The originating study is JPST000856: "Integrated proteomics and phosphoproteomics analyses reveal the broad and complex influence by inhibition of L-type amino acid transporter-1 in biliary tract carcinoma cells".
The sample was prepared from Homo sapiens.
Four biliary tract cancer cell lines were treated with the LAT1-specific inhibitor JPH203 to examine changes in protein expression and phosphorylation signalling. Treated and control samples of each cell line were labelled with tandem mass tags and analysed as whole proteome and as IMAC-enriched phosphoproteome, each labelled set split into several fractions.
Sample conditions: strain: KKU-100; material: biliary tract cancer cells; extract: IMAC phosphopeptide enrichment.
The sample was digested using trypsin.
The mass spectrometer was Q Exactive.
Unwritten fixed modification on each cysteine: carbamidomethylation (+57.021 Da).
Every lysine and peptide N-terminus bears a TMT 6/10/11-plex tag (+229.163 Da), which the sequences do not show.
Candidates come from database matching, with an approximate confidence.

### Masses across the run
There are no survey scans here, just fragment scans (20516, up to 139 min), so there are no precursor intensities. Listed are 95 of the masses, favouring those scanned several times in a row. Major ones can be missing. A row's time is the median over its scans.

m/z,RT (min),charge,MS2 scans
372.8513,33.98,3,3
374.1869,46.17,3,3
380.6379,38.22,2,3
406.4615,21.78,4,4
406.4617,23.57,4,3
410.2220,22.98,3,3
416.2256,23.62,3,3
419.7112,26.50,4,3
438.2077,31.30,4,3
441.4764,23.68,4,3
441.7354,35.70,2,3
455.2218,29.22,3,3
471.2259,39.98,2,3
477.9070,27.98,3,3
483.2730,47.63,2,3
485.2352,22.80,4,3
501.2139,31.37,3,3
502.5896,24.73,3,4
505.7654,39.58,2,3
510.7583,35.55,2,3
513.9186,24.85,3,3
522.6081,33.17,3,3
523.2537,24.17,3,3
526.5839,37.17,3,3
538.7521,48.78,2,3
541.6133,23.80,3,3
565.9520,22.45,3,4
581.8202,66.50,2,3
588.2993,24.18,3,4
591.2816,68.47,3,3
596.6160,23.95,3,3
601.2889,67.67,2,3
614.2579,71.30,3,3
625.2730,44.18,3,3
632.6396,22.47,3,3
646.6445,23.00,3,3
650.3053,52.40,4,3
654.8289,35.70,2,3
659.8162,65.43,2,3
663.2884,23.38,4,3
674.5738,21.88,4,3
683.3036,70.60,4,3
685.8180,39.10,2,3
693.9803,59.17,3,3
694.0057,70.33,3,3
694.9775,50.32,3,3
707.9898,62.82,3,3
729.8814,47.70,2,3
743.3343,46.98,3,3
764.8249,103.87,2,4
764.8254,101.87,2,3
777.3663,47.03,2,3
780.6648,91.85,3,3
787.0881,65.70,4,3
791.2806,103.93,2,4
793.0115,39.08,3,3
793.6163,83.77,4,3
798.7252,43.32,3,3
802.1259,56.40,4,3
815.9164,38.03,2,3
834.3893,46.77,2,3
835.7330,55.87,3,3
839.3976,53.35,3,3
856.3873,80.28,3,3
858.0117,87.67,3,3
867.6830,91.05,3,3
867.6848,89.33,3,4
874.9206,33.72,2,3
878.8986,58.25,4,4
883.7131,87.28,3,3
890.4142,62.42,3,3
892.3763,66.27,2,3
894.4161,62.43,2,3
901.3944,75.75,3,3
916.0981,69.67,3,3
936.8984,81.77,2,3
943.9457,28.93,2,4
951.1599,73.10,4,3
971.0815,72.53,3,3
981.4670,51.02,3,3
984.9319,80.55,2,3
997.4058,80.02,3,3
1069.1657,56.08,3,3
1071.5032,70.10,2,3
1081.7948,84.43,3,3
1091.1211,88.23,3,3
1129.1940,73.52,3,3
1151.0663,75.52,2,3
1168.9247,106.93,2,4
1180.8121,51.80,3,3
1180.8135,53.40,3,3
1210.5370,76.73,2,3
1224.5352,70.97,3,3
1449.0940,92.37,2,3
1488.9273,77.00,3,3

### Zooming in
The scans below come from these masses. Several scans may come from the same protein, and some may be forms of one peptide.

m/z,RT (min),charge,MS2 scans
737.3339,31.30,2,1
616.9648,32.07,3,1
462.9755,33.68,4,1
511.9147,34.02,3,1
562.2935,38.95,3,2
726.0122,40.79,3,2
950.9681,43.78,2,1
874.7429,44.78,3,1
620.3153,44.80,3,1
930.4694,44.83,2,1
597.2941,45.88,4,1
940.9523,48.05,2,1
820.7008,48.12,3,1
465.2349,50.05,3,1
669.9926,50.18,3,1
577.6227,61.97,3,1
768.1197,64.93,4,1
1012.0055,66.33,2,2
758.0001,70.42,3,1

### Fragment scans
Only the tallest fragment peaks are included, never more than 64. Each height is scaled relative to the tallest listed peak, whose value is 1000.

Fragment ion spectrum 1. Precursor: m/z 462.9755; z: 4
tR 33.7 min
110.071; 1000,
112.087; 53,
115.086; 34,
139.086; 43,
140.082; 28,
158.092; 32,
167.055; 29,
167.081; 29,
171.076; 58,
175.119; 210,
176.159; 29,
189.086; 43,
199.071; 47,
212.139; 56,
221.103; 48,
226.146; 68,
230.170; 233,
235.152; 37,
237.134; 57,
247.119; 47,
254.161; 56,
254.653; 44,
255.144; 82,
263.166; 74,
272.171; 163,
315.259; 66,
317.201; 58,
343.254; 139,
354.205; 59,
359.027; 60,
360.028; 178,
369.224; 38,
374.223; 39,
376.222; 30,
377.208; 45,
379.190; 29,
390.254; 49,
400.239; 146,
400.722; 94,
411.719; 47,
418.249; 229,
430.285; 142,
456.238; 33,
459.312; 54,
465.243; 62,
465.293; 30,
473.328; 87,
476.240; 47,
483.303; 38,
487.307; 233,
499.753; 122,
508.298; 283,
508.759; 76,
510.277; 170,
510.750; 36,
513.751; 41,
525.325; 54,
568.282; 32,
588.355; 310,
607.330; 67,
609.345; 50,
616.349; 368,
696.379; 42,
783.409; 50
Top hit: LSGEHS[+79.9663]ESSTPRPR
Assignment confidence: 99%
Runners-up: none
Protein: Pogo transposable element with ZNF domain (POGZ, Q7Z3K3)
Ion assignments: imm(H) 110.071 | b4 616.349 | a4 588.355 | y4-NH3 508.298 | tag ion 230.170 | b3 487.307 | y1 175.119 | y2 272.171 | b2 430.285 | b1 343.254 | y9-H3PO4 2+ 499.753 | y7 2+ 400.722 | y2-NH3 255.144 | y4 2+ 263.166 | a1 315.259 | y8 2+ 465.243 | internal-ST-H2O 171.076 | y2-H2O 254.161 | a3 459.312 | y4 525.325 | imm(R-NH3) 112.087 | y5-NH3 609.345 | y7-NH3 783.409 | b7-H3PO4 2+ 476.240 | b6-H3PO4 2+ 411.719 | b5 2+ 377.208 | y4-NH3 2+ 254.653 | internal-ST 189.086 | y6-NH3 696.379 | y8-H2O 2+ 456.238 | y10-H3PO4 2+ 568.282 | y1-NH3 158.092

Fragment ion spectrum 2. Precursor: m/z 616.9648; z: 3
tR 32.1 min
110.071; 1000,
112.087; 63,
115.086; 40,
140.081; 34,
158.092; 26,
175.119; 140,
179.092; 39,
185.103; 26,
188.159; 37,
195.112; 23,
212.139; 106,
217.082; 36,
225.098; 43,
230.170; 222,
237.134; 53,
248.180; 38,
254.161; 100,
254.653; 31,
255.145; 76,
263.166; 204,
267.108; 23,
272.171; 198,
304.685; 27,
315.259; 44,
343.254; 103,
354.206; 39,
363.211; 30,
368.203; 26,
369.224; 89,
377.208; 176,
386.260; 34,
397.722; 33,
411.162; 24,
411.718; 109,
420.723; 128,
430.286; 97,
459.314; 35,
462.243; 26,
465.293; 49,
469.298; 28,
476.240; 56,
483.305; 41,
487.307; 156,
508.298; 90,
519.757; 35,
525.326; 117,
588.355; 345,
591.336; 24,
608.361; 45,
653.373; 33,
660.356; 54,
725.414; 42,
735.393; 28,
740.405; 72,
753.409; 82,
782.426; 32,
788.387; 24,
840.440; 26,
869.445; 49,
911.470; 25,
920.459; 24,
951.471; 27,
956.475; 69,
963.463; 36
The same neutral mass as scan 1, at another charge, but 2 min earlier. A modification may sit on another residue here, which would move the fragments between the two sites. Shared peaks include that scan's b1, b2, b3, b5 2+, y1, y2, y4 and y4 2+.
Top hit: LSGEHSESST[+79.9663]PRPR
Assignment confidence: 95%
Runners-up: none
Protein: Pogo transposable element with ZNF domain (POGZ, Q7Z3K3)
Ion assignments: imm(H) 110.071 | tag ion 230.170 | y4 2+ 263.166 | y2 272.171 | b5 2+ 377.208 | b3 487.307 | y1 175.119 | b6 2+ 420.723 | y4 525.326 | b6-H2O 2+ 411.718 | b1 343.254 | y2-H2O 254.161 | b2 430.286 | y4-NH3 508.298 | b5 753.409 | y2-NH3 255.145 | imm(R-NH3) 112.087 | b7-H2O 2+ 476.240 | y5-H3PO4 608.361 | a1 315.259 | internal-HS 225.098 | a5 725.414 | internal-SE 217.082 | a3 459.314 | b8-H2O 2+ 519.757 | y7-H3PO4 782.426 | y4-NH3 2+ 254.653 | b5-H2O 735.393 | b3-H2O 469.298 | y5-H3PO4 2+ 304.685 | b7-H2O 951.471 | b6 840.440 | b5-H2O 2+ 368.203 | y1-NH3 158.092 | y8-H3PO4 911.470 | internal-SGEH 411.162 | internal-EH 267.108

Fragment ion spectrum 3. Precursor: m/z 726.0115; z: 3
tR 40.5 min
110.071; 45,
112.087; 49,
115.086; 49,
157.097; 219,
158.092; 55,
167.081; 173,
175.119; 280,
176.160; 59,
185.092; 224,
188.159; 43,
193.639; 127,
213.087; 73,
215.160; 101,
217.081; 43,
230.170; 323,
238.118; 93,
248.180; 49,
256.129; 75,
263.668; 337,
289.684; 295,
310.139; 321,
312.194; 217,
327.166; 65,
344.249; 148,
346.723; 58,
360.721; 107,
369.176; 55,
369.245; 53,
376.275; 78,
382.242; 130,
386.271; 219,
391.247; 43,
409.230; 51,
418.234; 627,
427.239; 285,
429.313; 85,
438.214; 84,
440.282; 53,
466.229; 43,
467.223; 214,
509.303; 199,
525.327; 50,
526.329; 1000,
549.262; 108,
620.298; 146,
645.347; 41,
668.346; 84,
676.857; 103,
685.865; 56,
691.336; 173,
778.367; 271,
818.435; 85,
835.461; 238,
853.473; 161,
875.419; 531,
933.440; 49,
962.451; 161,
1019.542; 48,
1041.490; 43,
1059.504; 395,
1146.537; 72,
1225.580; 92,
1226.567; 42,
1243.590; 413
Top hit: RAS[+79.9663]PPDPSPSPSAASASER
Assignment confidence: 99%
Runners-up: none
Protein: Little elongation complex subunit 1 (ICE1, Q9Y2F5)
Ion assignments: b3-H3PO4 526.329 | b6-H3PO4 2+ 418.234 | y9 875.419 | y13 1243.590 | y11 1059.504 | b3-H3PO4 2+ 263.668 | tag ion 230.170 | internal-PPD 310.139 | y1 175.119 | y8 778.367 | b6-H3PO4 835.461 | internal-PS 185.092 | internal-PS-CO 157.097 | b1 386.271 | b4-H3PO4 2+ 312.194 | b6 2+ 467.223 | y7 691.336 | internal-PS-H2O 167.081 | y10 962.451 | y6 620.298 | b1 2+ 193.639 | y5 549.262 | b5-H3PO4 2+ 360.721 | internal-PSA-H2O 238.118 | y13-H2O 1225.580 | a2 429.313 | y9 2+ 438.214 | internal-PSA 256.129 | internal-PD 213.087 | y12 1146.537 | internal-PSAA 327.166 | y1-NH3 158.092 | internal-PSPS 369.176 | b2-NH3 440.282 | imm(R-NH3) 112.087 | b6 933.440 | b8-H3PO4 1019.542 | internal-SE 217.081 | y11-H2O 1041.490 | internal-PSPSP 466.229 | y13-NH3 1226.567

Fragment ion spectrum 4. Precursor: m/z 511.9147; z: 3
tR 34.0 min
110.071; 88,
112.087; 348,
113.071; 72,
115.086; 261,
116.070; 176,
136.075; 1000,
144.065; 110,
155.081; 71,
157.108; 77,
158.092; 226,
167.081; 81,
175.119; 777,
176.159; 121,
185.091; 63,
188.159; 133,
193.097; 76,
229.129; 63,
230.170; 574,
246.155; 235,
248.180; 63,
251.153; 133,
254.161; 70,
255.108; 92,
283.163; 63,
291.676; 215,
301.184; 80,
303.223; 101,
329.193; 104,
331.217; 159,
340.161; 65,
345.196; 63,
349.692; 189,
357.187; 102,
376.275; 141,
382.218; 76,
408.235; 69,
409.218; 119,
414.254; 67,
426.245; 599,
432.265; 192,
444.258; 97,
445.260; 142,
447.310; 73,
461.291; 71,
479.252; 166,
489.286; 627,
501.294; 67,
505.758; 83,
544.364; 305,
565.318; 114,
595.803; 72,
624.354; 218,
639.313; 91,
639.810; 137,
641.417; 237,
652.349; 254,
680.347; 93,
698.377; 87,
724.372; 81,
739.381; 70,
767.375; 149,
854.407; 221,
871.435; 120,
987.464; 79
Top hit: TTGYSDRPT[+79.9663]AR
Assignment confidence: 99%
Runners-up: none
Protein: ADP-ribosylation factor GTPase-activating protein 3 (ARFGAP3, Q9NP61)
Ion assignments: imm(Y) 136.075 | y1 175.119 | b3 489.286 | y4-H3PO4 426.245 | tag ion 230.170 | imm(R-NH3) 112.087 | b4 652.349 | y2 246.155 | y1-NH3 158.092 | b6 854.407 | a4 624.354 | y5-H3PO4 2+ 291.676 | b2 432.265 | precursor-H3PO4 3+ 479.252 | b1 331.217 | y3-H3PO4 329.193 | a1 303.223 | b7 2+ 505.758 | y1-H2O 157.108 | b9-H3PO4 2+ 595.803 | a3 461.291 | b5 739.381 | internal-RP 254.161 | b2-H2O 414.254 | y2-NH3 229.129

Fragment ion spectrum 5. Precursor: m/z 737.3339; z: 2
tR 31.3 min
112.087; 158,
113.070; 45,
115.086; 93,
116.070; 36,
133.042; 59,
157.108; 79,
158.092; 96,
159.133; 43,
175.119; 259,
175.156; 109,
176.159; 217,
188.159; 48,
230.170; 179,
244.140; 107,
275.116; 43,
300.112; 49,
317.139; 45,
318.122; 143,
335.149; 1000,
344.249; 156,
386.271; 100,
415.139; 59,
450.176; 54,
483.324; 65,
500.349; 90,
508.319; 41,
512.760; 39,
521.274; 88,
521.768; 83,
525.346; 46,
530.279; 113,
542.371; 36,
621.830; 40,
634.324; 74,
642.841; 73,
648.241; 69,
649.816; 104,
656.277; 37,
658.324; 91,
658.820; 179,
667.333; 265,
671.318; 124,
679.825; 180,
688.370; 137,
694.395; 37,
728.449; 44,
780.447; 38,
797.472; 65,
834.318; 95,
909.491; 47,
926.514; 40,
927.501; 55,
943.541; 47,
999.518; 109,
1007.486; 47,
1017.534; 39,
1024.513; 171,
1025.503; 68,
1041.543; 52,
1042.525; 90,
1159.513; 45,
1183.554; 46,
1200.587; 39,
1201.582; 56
Top hit: RRWS[+79.9663]EDCR
Assignment confidence: 99%
Runners-up: none
Protein: ETS domain-containing transcription factor ERF (ERF, P50548)
Ion assignments: y2 335.149 | y1 175.119 | tag ion 230.170 | imm(R-NH3) 112.087 | y2-NH3 318.122 | b1 386.271 | y1-NH3 158.092 | y6-H3PO4 834.318 | b6-H3PO4 2+ 521.274 | y1-H2O 157.108 | y5-H3PO4 648.241 | b4-H3PO4 797.472 | imm(C(cam)) 133.042 | b7-H3PO4 1201.582 | y3 450.176 | b6-H3PO4 1041.543 | b2-NH3 525.346 | y2-H2O 317.139 | b3 728.449 | b5-H3PO4 926.514 | b2 542.371

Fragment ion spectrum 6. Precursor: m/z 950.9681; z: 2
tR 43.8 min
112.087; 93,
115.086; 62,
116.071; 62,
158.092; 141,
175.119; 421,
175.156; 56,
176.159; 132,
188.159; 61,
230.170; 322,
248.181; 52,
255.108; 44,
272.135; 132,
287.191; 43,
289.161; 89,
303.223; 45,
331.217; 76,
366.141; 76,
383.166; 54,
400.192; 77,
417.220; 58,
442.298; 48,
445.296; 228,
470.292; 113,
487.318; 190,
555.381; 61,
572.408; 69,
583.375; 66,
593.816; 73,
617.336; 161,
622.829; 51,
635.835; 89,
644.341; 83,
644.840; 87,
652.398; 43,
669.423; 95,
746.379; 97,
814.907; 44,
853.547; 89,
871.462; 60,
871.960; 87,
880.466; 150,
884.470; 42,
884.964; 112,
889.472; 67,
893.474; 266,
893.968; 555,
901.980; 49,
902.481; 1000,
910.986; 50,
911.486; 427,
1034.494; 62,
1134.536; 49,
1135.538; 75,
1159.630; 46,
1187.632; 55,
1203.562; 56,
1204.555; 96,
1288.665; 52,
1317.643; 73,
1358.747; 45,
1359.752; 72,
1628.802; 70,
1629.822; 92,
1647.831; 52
Top hit: TRLS[+79.9663]TASEETVQNR
Assignment confidence: 95%
Runners-up: none
Protein: WD repeat-containing protein 62 (WDR62, O43379)
Ion assignments: y1 175.119 | tag ion 230.170 | b2 487.318 | y5 617.336 | y1-NH3 158.092 | y2-NH3 272.135 | b2-NH3 470.292 | y6 746.379 | b4-H3PO4 669.423 | imm(R-NH3) 112.087 | y2 289.161 | b10-H3PO4 2+ iso1 644.840 | b10-H3PO4 2+ 644.341 | y3-NH3 400.192 | b1 331.217 | b9-H3PO4 2+ 593.816 | a3 572.408 | b3-NH3 583.375 | y3 417.220 | y11-H3PO4 1203.562 | y10 1134.536 | precursor-H3PO4 2+ 901.980 | a1 303.223

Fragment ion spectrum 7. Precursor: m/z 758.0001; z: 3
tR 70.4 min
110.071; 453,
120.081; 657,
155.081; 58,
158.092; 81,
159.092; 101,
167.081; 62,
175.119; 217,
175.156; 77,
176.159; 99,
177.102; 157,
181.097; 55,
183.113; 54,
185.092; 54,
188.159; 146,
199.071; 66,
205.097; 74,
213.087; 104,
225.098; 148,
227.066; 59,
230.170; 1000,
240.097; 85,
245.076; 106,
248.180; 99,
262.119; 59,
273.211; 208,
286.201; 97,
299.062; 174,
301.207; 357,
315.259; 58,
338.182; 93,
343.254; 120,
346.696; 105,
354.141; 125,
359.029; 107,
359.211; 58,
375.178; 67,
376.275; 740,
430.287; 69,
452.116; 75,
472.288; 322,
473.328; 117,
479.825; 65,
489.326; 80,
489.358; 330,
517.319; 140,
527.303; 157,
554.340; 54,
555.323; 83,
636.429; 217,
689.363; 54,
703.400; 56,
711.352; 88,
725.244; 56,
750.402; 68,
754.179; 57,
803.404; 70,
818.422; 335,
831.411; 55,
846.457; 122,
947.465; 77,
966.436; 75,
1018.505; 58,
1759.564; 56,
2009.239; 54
Top hit: no confident match

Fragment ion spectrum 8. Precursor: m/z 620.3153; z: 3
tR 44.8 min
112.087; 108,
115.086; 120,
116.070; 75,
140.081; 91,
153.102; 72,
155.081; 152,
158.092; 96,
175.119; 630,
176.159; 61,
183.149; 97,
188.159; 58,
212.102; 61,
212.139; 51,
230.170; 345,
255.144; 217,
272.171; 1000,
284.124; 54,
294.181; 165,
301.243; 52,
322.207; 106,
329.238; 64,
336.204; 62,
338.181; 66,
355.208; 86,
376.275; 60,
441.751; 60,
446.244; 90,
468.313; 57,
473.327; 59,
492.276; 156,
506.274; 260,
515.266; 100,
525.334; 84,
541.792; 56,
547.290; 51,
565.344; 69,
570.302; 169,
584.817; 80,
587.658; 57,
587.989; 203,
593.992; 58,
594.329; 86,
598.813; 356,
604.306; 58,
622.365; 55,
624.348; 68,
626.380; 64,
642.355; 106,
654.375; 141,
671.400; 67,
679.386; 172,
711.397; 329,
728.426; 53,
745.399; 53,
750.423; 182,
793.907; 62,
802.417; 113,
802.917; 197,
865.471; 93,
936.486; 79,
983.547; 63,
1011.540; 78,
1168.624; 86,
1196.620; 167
Top hit: VRGEGPGEAGGPLT[+79.9663]PR
Assignment confidence: 99%
Runners-up: none
Protein: ETS domain-containing transcription factor ERF (ERF, P50548)
Ion assignments: y2 272.171 | y1 175.119 | b11 2+ 598.813 | tag ion 230.170 | b5-NH3 711.397 | b8 2+ 506.274 | y2-NH3 255.144 | y8-H3PO4 750.423 | y7-H3PO4 679.386 | b10 2+ 570.302 | b11 1196.620 | internal-GP 155.081 | b4-NH3 654.375 | imm(R-NH3) 112.087 | y1-NH3 158.092 | b7-NH3 865.471 | a11 1168.624 | y3-H3PO4 355.208 | b3-NH3 525.334 | y10-H3PO4 936.486 | b8 1011.540 | y5-H3PO4 565.344 | b4 671.400 | b1 329.238 | a8 983.547 | b4 2+ 336.204 | internal-GPG 212.102 | b7 2+ 441.751 | b2-NH3 468.313 | precursor-H3PO4 3+ 587.658 | b9 2+ 541.792 | y6-H3PO4 622.365 | internal-EGP 284.124 | b5 728.426 | b14-H3PO4 2+ 745.399 | a1 301.243

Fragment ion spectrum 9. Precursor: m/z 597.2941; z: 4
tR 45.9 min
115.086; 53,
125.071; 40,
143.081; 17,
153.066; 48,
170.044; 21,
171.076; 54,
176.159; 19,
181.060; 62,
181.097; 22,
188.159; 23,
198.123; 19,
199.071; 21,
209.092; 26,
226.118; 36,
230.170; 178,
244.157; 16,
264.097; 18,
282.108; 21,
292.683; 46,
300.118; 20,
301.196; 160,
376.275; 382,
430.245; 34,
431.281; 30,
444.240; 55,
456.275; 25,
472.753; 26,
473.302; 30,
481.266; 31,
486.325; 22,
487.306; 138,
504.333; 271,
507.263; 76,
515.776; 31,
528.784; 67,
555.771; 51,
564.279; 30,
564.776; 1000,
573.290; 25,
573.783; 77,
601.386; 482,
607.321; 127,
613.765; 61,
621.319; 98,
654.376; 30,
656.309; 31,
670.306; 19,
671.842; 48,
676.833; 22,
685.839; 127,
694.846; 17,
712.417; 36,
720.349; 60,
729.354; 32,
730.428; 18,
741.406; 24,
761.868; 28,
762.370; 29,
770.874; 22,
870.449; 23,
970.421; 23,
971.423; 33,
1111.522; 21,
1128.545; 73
Top hit: SRPTSEGS[+79.9663]DIESTEPQK
Assignment confidence: 99%
Runners-up: none
Protein: La-related protein 7 (LARP7, Q4G0J3)
Ion assignments: b9-H3PO4 2+ 564.776 | y3 601.386 | y1 376.275 | y2 504.333 | tag ion 230.170 | y3 2+ 301.196 | y2-NH3 487.306 | b11-H3PO4 2+ 685.839 | b10-H3PO4 2+ 621.319 | b8-H3PO4 2+ 507.263 | b9-H3PO4 1128.545 | b9 2+ 613.765 | b6 2+ 444.240 | y3-NH3 2+ 292.683 | internal-PQ 226.118 | y4-H2O 712.417 | b12-H3PO4 2+ 729.354 | b2 473.302 | b4-NH3 654.376 | b7 2+ 472.753 | b2-NH3 456.275 | b5-NH3 741.406 | b6-NH3 870.449 | y2-H2O 486.325 | b10 2+ 670.306 | internal-PQ-CO 198.123 | y4 730.428 | y2-NH3 2+ 244.157

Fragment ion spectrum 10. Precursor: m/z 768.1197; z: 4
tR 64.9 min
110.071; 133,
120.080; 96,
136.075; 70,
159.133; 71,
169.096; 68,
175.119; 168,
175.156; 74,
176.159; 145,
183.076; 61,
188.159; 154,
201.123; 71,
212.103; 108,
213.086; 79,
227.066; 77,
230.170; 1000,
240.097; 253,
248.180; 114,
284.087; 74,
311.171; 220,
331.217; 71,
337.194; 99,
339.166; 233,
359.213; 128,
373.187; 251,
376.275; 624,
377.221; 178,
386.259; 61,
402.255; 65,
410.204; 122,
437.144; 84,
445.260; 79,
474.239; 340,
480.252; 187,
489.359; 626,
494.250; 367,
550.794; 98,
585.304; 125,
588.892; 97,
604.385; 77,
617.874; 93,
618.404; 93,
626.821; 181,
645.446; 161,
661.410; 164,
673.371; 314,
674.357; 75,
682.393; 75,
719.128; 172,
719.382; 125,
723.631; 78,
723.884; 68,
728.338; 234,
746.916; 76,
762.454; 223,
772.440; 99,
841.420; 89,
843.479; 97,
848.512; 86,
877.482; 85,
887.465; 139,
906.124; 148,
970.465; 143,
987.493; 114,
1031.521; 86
Top hit: EN[+0.9840]RDIEIS[+79.9663]T[+79.9663]EEEKDTGDLK
Assignment confidence: 90%
Runners-up: none
Protein: La-related protein 7 (LARP7, Q4G0J3)
Ion assignments: tag ion 230.170 | y2 489.359 | y1 376.275 | b6 2+ 494.250 | b2 474.239 | b4 2+ 373.187 | b4-NH3 728.338 | y5 762.454 | y4 661.410 | b6-NH3 970.465 | b1 359.213 | b8-H3PO4 2+ 585.304 | b6 987.493 | b7 2+ 550.794 | y7 2+ 617.874 | b5-NH3 841.420 | y6 877.482 | y3 604.385 | y9 2+ 746.916 | y8 2+ 682.393 | a1 331.217

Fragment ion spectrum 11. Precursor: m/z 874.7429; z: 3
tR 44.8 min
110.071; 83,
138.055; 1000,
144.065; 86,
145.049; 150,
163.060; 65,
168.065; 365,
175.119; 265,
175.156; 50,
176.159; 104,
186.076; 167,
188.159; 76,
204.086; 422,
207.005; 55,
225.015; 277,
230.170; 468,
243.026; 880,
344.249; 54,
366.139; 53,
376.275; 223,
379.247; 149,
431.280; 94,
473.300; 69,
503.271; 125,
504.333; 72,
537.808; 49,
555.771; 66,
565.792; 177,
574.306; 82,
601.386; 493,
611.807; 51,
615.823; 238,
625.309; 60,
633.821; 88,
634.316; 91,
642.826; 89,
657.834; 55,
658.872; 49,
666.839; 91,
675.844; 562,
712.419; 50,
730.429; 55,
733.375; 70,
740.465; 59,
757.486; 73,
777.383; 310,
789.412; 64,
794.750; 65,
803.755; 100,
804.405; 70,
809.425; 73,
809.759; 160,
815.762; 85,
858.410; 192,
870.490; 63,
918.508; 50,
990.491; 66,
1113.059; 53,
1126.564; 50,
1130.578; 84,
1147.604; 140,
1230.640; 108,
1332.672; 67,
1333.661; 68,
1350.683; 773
Top hit: RSRPTSEGS[+79.9663]DIEST[+79.9663]EPQK
Assignment confidence: 30%
Runners-up: RSRPTSEGS[+79.9663]DIES[+79.9663]TEPQK (25%); RSRPTS[+79.9663]EGS[+79.9663]DIESTEPQK (10%); RSRPTSEGSDIES[+79.9663]T[+79.9663]EPQK (5%); anything else (30%)
The doubt is over which residue is modified.
Protein: La-related protein 7 (LARP7, Q4G0J3), if the peptide is right
Ion assignments, assuming the first: y3 601.386 | tag ion 230.170 | y1 376.275 | b10-H3PO4 2+ 642.826 | y2 504.333 | b2 473.300 | y4 730.429 | y4-H2O 712.419

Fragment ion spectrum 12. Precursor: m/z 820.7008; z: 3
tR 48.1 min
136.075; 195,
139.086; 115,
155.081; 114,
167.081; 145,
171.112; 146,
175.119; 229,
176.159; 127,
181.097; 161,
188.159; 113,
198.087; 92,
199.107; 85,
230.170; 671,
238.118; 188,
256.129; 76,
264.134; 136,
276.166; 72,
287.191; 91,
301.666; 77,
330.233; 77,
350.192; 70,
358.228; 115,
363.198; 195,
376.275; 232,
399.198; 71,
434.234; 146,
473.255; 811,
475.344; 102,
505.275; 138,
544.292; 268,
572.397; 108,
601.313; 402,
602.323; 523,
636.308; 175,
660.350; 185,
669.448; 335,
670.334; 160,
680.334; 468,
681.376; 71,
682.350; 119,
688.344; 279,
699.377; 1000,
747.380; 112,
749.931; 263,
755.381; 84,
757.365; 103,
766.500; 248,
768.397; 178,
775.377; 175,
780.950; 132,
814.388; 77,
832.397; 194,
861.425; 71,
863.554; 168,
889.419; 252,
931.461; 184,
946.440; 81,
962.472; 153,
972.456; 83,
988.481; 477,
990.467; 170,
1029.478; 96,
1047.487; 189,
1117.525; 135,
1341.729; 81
Top hit: GADAGSSGGTGPTEGYS[+79.9663]PPAASTR
Assignment confidence: 99%
Runners-up: none
Protein: Protein VCF1 (VCF1, Q969W3)
Ion assignments: y7 699.377 | b3 473.255 | tag ion 230.170 | y6 602.323 | y10-H3PO4 988.481 | b5 601.313 | b6 688.344 | b4 544.292 | b9 889.419 | y1 175.119 | imm(Y) 136.075 | y3 363.198 | b8 832.397 | b11 1047.487 | internal-TGP-H2O 238.118 | a6 660.350 | y9-H3PO4 931.461 | y8-H3PO4 768.397 | b7 775.377 | b10 990.467 | internal-PT-H2O 181.097 | b6-H2O 670.334 | a10 962.472 | y4 434.234 | internal-PT-CO 171.112 | y5 505.275 | y11-H3PO4 1117.525 | y7-NH3 682.350 | b2 358.228 | internal-GP 155.081 | a7 747.380 | b7-H2O 757.365 | b11-H2O 1029.478 | b1 287.191 | internal-PT 199.107 | b10-H2O 972.456 | y6 2+ 301.666 | b8-H2O 814.388 | a2 330.233 | internal-TGP 256.129 | y2 276.166 | a9 861.425 | y7 2+ 350.192

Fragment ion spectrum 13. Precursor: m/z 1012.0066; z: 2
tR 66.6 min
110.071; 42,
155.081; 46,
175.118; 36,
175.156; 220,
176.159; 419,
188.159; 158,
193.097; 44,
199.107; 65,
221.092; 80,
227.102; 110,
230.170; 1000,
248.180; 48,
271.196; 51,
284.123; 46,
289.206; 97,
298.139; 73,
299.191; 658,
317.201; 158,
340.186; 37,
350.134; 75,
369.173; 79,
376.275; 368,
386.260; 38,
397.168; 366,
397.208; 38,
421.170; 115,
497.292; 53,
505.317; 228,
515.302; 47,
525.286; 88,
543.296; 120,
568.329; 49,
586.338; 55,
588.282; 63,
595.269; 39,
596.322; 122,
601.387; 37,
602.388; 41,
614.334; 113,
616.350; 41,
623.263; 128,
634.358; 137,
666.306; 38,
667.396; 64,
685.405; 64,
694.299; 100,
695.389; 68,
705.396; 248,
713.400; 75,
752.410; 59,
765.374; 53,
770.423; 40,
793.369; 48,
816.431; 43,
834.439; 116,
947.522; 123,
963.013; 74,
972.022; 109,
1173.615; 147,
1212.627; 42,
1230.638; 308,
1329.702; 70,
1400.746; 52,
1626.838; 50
Top hit: S[+79.9663]PEAVGPELEAEEK
Assignment confidence: 99%
Runners-up: none
Protein: PWWP domain-containing protein 2A (PWWP2A, Q96N64)
Ion assignments: tag ion 230.170 | y1 376.275 | b1 397.168 | y9 1230.638 | y4 705.396 | y2 505.317 | y8 1173.615 | y3 634.358 | b3 623.263 | y6 947.522 | b4-H3PO4 596.322 | y5 834.439 | internal-PE 227.102 | b4 694.299 | b3-H3PO4 525.286 | a1 369.173 | precursor-H3PO4 2+ 963.013 | internal-PEA 298.139 | y10 1329.702 | b5-H3PO4 695.389 | internal-PE-CO 199.107 | b6-H3PO4 752.410 | a5 765.374 | y11 1400.746 | y13 1626.838 | b5 793.369 | internal-GP 155.081 | internal-GPE 284.123 | y5-H2O 816.431 | y9-H2O 1212.627 | y3-H2O 616.350 | a3 595.269 | a4 666.306 | internal-PEAV 397.208 | internal-PEL 340.186

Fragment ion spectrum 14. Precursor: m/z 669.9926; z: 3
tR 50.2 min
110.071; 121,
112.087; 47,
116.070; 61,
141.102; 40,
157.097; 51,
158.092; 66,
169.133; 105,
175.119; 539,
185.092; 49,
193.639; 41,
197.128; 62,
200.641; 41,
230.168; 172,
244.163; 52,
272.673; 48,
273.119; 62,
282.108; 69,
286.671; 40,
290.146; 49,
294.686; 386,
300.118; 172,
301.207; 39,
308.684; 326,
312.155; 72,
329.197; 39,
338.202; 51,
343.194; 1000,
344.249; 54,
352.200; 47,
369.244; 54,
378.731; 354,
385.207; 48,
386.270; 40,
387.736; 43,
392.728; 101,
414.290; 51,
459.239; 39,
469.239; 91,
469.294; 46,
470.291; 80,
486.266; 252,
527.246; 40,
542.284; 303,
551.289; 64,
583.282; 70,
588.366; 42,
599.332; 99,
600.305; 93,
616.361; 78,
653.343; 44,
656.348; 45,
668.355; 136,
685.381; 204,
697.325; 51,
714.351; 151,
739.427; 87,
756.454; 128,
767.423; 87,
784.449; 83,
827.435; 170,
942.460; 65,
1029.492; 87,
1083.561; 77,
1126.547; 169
Top hit: RTES[+79.9663]VPSDINNPVDR
Assignment confidence: 99%
Runners-up: none
Protein: Kinase suppressor of Ras 1 (KSR1, Q8IVT5)
Ion assignments: b4-H3PO4 2+ 343.194 | y1 175.119 | b3 2+ 308.684 | b8-H3PO4 2+ 542.284 | y4 486.266 | b4-H3PO4 685.381 | tag ion 230.168 | internal-PSD 300.118 | y7 827.435 | y10 1126.547 | y6 714.351 | internal-VP-CO 169.133 | b5-H3PO4 2+ 392.728 | b3-NH3 599.332 | y5 600.305 | y4-NH3 469.239 | y9 1029.492 | b5-H3PO4 784.449 | b2-NH3 470.291 | b3 616.361 | b8-H3PO4 1083.561 | internal-PVD 312.155 | y5-NH3 583.282 | internal-PSD-H2O 282.108 | y1-NH3 158.092 | y8 942.460 | internal-VP 197.128 | y2-NH3 273.119 | b2 2+ 244.163 | y6-NH3 697.325 | internal-PS-CO 157.097 | internal-PS 185.092 | y2 290.146 | imm(R-NH3) 112.087 | a3 588.366 | b1 2+ 193.639 | internal-PSDIN 527.246 | b1 386.270

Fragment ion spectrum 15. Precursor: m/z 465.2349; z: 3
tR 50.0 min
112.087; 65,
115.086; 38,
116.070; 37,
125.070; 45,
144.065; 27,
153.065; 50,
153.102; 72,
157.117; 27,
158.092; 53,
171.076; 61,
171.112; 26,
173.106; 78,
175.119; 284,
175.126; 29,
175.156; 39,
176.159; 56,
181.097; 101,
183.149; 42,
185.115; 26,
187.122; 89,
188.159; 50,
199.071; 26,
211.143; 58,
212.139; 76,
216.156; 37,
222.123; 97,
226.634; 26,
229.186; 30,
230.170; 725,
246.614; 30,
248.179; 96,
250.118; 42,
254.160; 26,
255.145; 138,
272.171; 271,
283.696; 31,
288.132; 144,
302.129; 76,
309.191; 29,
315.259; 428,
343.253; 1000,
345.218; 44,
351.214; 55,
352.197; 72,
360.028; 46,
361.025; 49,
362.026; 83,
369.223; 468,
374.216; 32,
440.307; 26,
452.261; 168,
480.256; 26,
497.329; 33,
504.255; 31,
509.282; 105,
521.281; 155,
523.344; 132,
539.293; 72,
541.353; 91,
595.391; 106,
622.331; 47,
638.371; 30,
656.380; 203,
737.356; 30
Top hit: IPTDTST[+79.9663]PPR
Assignment confidence: 98%
Runners-up: none
Protein: Circadian locomoter output cycles protein kaput (CLOCK, O15516)
Ion assignments: b1 343.253 | tag ion 230.170 | y3 369.223 | a1 315.259 | y1 175.119 | y2 272.171 | b4 656.380 | y4-H3PO4 452.261 | y2-NH3 255.145 | b3-H2O 523.344 | b3 541.353 | y3-NH3 352.197 | y5-H3PO4 539.293 | imm(R-NH3) 112.087 | y3-H2O 351.214 | y1-NH3 158.092 | b4-H2O 638.371 | y4-H3PO4 2+ 226.634 | y2-H2O 254.160 | b2 440.307 | y3 2+ 185.115

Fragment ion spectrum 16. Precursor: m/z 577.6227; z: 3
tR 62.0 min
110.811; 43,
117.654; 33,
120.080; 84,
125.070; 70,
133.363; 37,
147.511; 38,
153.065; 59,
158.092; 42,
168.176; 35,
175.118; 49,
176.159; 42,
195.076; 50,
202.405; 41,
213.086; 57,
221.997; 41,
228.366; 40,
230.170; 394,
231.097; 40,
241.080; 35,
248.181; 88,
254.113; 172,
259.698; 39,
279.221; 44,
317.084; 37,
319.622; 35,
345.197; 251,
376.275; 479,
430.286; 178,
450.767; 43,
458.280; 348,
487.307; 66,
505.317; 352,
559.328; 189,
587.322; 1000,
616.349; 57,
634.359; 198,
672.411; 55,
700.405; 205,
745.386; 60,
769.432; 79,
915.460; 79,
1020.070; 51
Top hit: DIEIS[+79.9663]TEEEK
Assignment confidence: 75%
Runners-up: DIEIST[+79.9663]EEEK (20%)
The doubt is over which residue is modified.
Protein: La-related protein 7 (LARP7, Q4G0J3)
Ion assignments, assuming the first: b3 587.322 | y1 376.275 | tag ion 230.170 | y2 505.317 | b2 458.280 | b1 345.197 | b4 700.405 | y3 634.359 | a3 559.328 | a2 430.286 | b5-H3PO4 769.432 | y2-H2O 487.307 | y4-H2O 745.386 | internal-TE-H2O 213.086 | y3-H2O 616.349 | a4 672.411 | internal-TE 231.097

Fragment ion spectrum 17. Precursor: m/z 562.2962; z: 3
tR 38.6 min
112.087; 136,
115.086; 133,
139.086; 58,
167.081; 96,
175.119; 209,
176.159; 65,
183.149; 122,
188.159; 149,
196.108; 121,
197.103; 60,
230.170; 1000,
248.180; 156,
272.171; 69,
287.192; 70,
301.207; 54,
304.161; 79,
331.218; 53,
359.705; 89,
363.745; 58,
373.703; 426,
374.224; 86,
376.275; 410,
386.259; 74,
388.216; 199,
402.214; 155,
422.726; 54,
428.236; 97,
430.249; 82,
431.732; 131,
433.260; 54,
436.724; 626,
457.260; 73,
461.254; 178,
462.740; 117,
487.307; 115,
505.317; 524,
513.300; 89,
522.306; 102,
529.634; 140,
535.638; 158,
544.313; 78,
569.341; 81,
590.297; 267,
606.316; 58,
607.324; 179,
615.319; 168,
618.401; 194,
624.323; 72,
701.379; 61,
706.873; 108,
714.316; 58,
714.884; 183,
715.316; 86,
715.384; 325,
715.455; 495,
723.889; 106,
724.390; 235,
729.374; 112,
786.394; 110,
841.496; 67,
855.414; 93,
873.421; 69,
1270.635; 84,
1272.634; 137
Top hit: GSSERGS[+79.9663]PIEK
Assignment confidence: 99%
Runners-up: none
Protein: Zinc finger transcription factor Trps1 (TRPS1, Q9UHF7)
Ion assignments: tag ion 230.170 | b7-H3PO4 2+ 436.724 | y2 505.317 | y4 715.455 | b5 2+ 373.703 | y1 376.275 | b4 590.297 | y3 618.401 | b3 461.254 | b6 2+ 402.214 | precursor-H3PO4 3+ 529.634 | imm(R-NH3) 112.087 | y2-H2O 487.307 | b5-NH3 729.374 | b6-NH3 786.394 | b2 374.224 | b1 287.192 | y6-H3PO4 841.496 | b10-H3PO4 2+ 606.316 | a3 433.260

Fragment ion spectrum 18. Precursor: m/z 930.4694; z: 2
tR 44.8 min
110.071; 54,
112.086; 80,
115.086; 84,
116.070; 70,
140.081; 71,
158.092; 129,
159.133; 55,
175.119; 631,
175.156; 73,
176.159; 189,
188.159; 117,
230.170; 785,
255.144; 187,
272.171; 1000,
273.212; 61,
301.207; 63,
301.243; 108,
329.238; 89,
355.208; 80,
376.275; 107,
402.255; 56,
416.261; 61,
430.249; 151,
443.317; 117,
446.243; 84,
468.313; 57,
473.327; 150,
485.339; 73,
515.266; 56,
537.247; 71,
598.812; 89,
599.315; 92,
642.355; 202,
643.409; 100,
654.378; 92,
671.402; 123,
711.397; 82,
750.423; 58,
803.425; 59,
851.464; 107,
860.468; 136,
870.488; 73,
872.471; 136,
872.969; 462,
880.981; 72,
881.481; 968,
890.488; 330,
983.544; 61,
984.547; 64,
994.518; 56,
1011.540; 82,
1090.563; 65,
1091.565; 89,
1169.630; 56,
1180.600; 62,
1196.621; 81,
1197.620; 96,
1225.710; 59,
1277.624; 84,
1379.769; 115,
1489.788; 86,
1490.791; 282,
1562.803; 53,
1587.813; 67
Top hit: VRGEGPGEAGGPLT[+79.9663]PR with an M+1 precursor
Assignment confidence: 99%
Runners-up: none
Protein: ETS domain-containing transcription factor ERF (ERF, P50548)
Ion assignments: y2 272.171 | precursor-H3PO4 2+ iso1 881.481 | tag ion 230.170 | y1 175.119 | b14-H3PO4 iso1 1490.791 | y2-NH3 255.144 | y1-NH3 158.092 | b4 671.402 | a1 301.243 | a4 643.409 | b11 iso1 1197.620 | b11 2+ iso1 599.315 | b4-NH3 654.378 | y12-H3PO4 iso1 1091.565 | b11 2+ 598.812 | b1 329.238 | b14-H3PO4 1489.788 | b5-NH3 711.397 | b8 1011.540 | b11 1196.621 | y3-H3PO4 355.208 | imm(R-NH3) 112.086 | b2 485.339 | precursor-H3PO4 2+ 880.981 | y12-H3PO4 1090.563 | a8 iso1 984.547 | a8 983.544 | y8-H3PO4 750.423 | b2-NH3 468.313 | b8-NH3 994.518

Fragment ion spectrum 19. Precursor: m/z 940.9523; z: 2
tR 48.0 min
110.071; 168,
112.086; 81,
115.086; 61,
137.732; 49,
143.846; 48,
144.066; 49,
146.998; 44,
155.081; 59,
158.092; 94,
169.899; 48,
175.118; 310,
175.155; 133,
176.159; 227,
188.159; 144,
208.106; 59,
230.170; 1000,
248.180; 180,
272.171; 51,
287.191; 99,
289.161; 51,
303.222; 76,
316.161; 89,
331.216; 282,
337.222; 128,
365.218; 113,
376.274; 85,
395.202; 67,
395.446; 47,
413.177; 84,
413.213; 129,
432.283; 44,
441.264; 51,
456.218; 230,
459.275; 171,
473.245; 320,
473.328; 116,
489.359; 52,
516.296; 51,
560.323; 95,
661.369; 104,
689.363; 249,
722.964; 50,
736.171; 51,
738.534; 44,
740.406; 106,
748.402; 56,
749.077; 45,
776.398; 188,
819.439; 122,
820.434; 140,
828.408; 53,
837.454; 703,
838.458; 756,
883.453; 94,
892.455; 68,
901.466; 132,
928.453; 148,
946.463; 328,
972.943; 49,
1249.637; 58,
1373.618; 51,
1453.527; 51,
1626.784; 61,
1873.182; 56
Top hit: TQTESST[+79.9663]PPGIPGGSR
Assignment confidence: 65%
Runners-up: TQTESS[+79.9663]TPPGIPGGSR (30%)
The doubt is over which residue is modified.
Protein: 3-phosphoinositide-dependent protein kinase 1 (PDPK1, O15530) (or a close relative)
Ion assignments, assuming the first: tag ion 230.170 | y9 iso1 838.458 | y9 837.454 | b7-H3PO4 946.463 | y5 473.245 | y1 175.118 | b1 331.216 | b4 689.363 | y5-NH3 456.218 | b5 776.398 | b2 459.275 | y9-NH3 820.434 | y9-H2O 819.439 | internal-PPGI 365.218 | y8 740.406 | a4 661.369 | b3 560.323 | y1-NH3 158.092 | imm(R-NH3) 112.086 | a1 303.222 | a5 748.402 | b2-H2O 441.264

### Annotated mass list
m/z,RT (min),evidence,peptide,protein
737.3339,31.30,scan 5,RRWS[+79.9663]EDCR,ERF
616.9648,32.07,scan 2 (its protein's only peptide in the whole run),LSGEHSESST[+79.9663]PRPR,POGZ (rests on one peptide)
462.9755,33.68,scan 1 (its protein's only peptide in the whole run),LSGEHS[+79.9663]ESSTPRPR,POGZ (rests on one peptide)
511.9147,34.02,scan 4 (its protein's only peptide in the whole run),TTGYSDRPT[+79.9663]AR,ARFGAP3 (rests on one peptide)
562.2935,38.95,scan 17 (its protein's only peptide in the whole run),GSSERGS[+79.9663]PIEK,TRPS1 (rests on one peptide)
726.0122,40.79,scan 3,RAS[+79.9663]PPDPSPSPSAASASER,ICE1
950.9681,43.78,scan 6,TRLS[+79.9663]TASEETVQNR,WDR62
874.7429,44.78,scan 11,RSRPTSEGS[+79.9663]DIEST[+79.9663]EPQK (only a guess),"LARP7, if the peptide is right"
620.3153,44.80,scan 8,VRGEGPGEAGGPLT[+79.9663]PR,ERF
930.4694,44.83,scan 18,VRGEGPGEAGGPLT[+79.9663]PR with an M+1 precursor,ERF
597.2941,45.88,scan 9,SRPTSEGS[+79.9663]DIESTEPQK,LARP7
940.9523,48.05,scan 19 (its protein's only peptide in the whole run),TQTESST[+79.9663]PPGIPGGSR (site uncertain),PDPK1 (or a close relative) (rests on one peptide)
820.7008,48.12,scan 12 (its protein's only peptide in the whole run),GADAGSSGGTGPTEGYS[+79.9663]PPAASTR,VCF1 (rests on one peptide)
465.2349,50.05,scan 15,IPTDTST[+79.9663]PPR,CLOCK
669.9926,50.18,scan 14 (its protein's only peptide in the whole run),RTES[+79.9663]VPSDINNPVDR,KSR1 (rests on one peptide)
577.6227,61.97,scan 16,DIEIS[+79.9663]TEEEK (site uncertain),LARP7
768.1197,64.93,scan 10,EN[+0.9840]RDIEIS[+79.9663]T[+79.9663]EEEKDTGDLK,LARP7
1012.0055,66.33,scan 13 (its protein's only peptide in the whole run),S[+79.9663]PEAVGPELEAEEK,PWWP2A (rests on one peptide)
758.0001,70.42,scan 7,unassigned,-

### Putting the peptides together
- Scans 5, 8 and 18: 2 peptides of ETS domain-containing transcription factor ERF (ERF, P50548). These scans cover residues 486-493 and 513-528 of its 548 residues.
- Scans 9, 10 and 16: 3 peptides of La-related protein 7 (LARP7, Q4G0J3). These scans cover residues 254-270 and 330-348 of its 582 residues. Scan 11 may belong here too.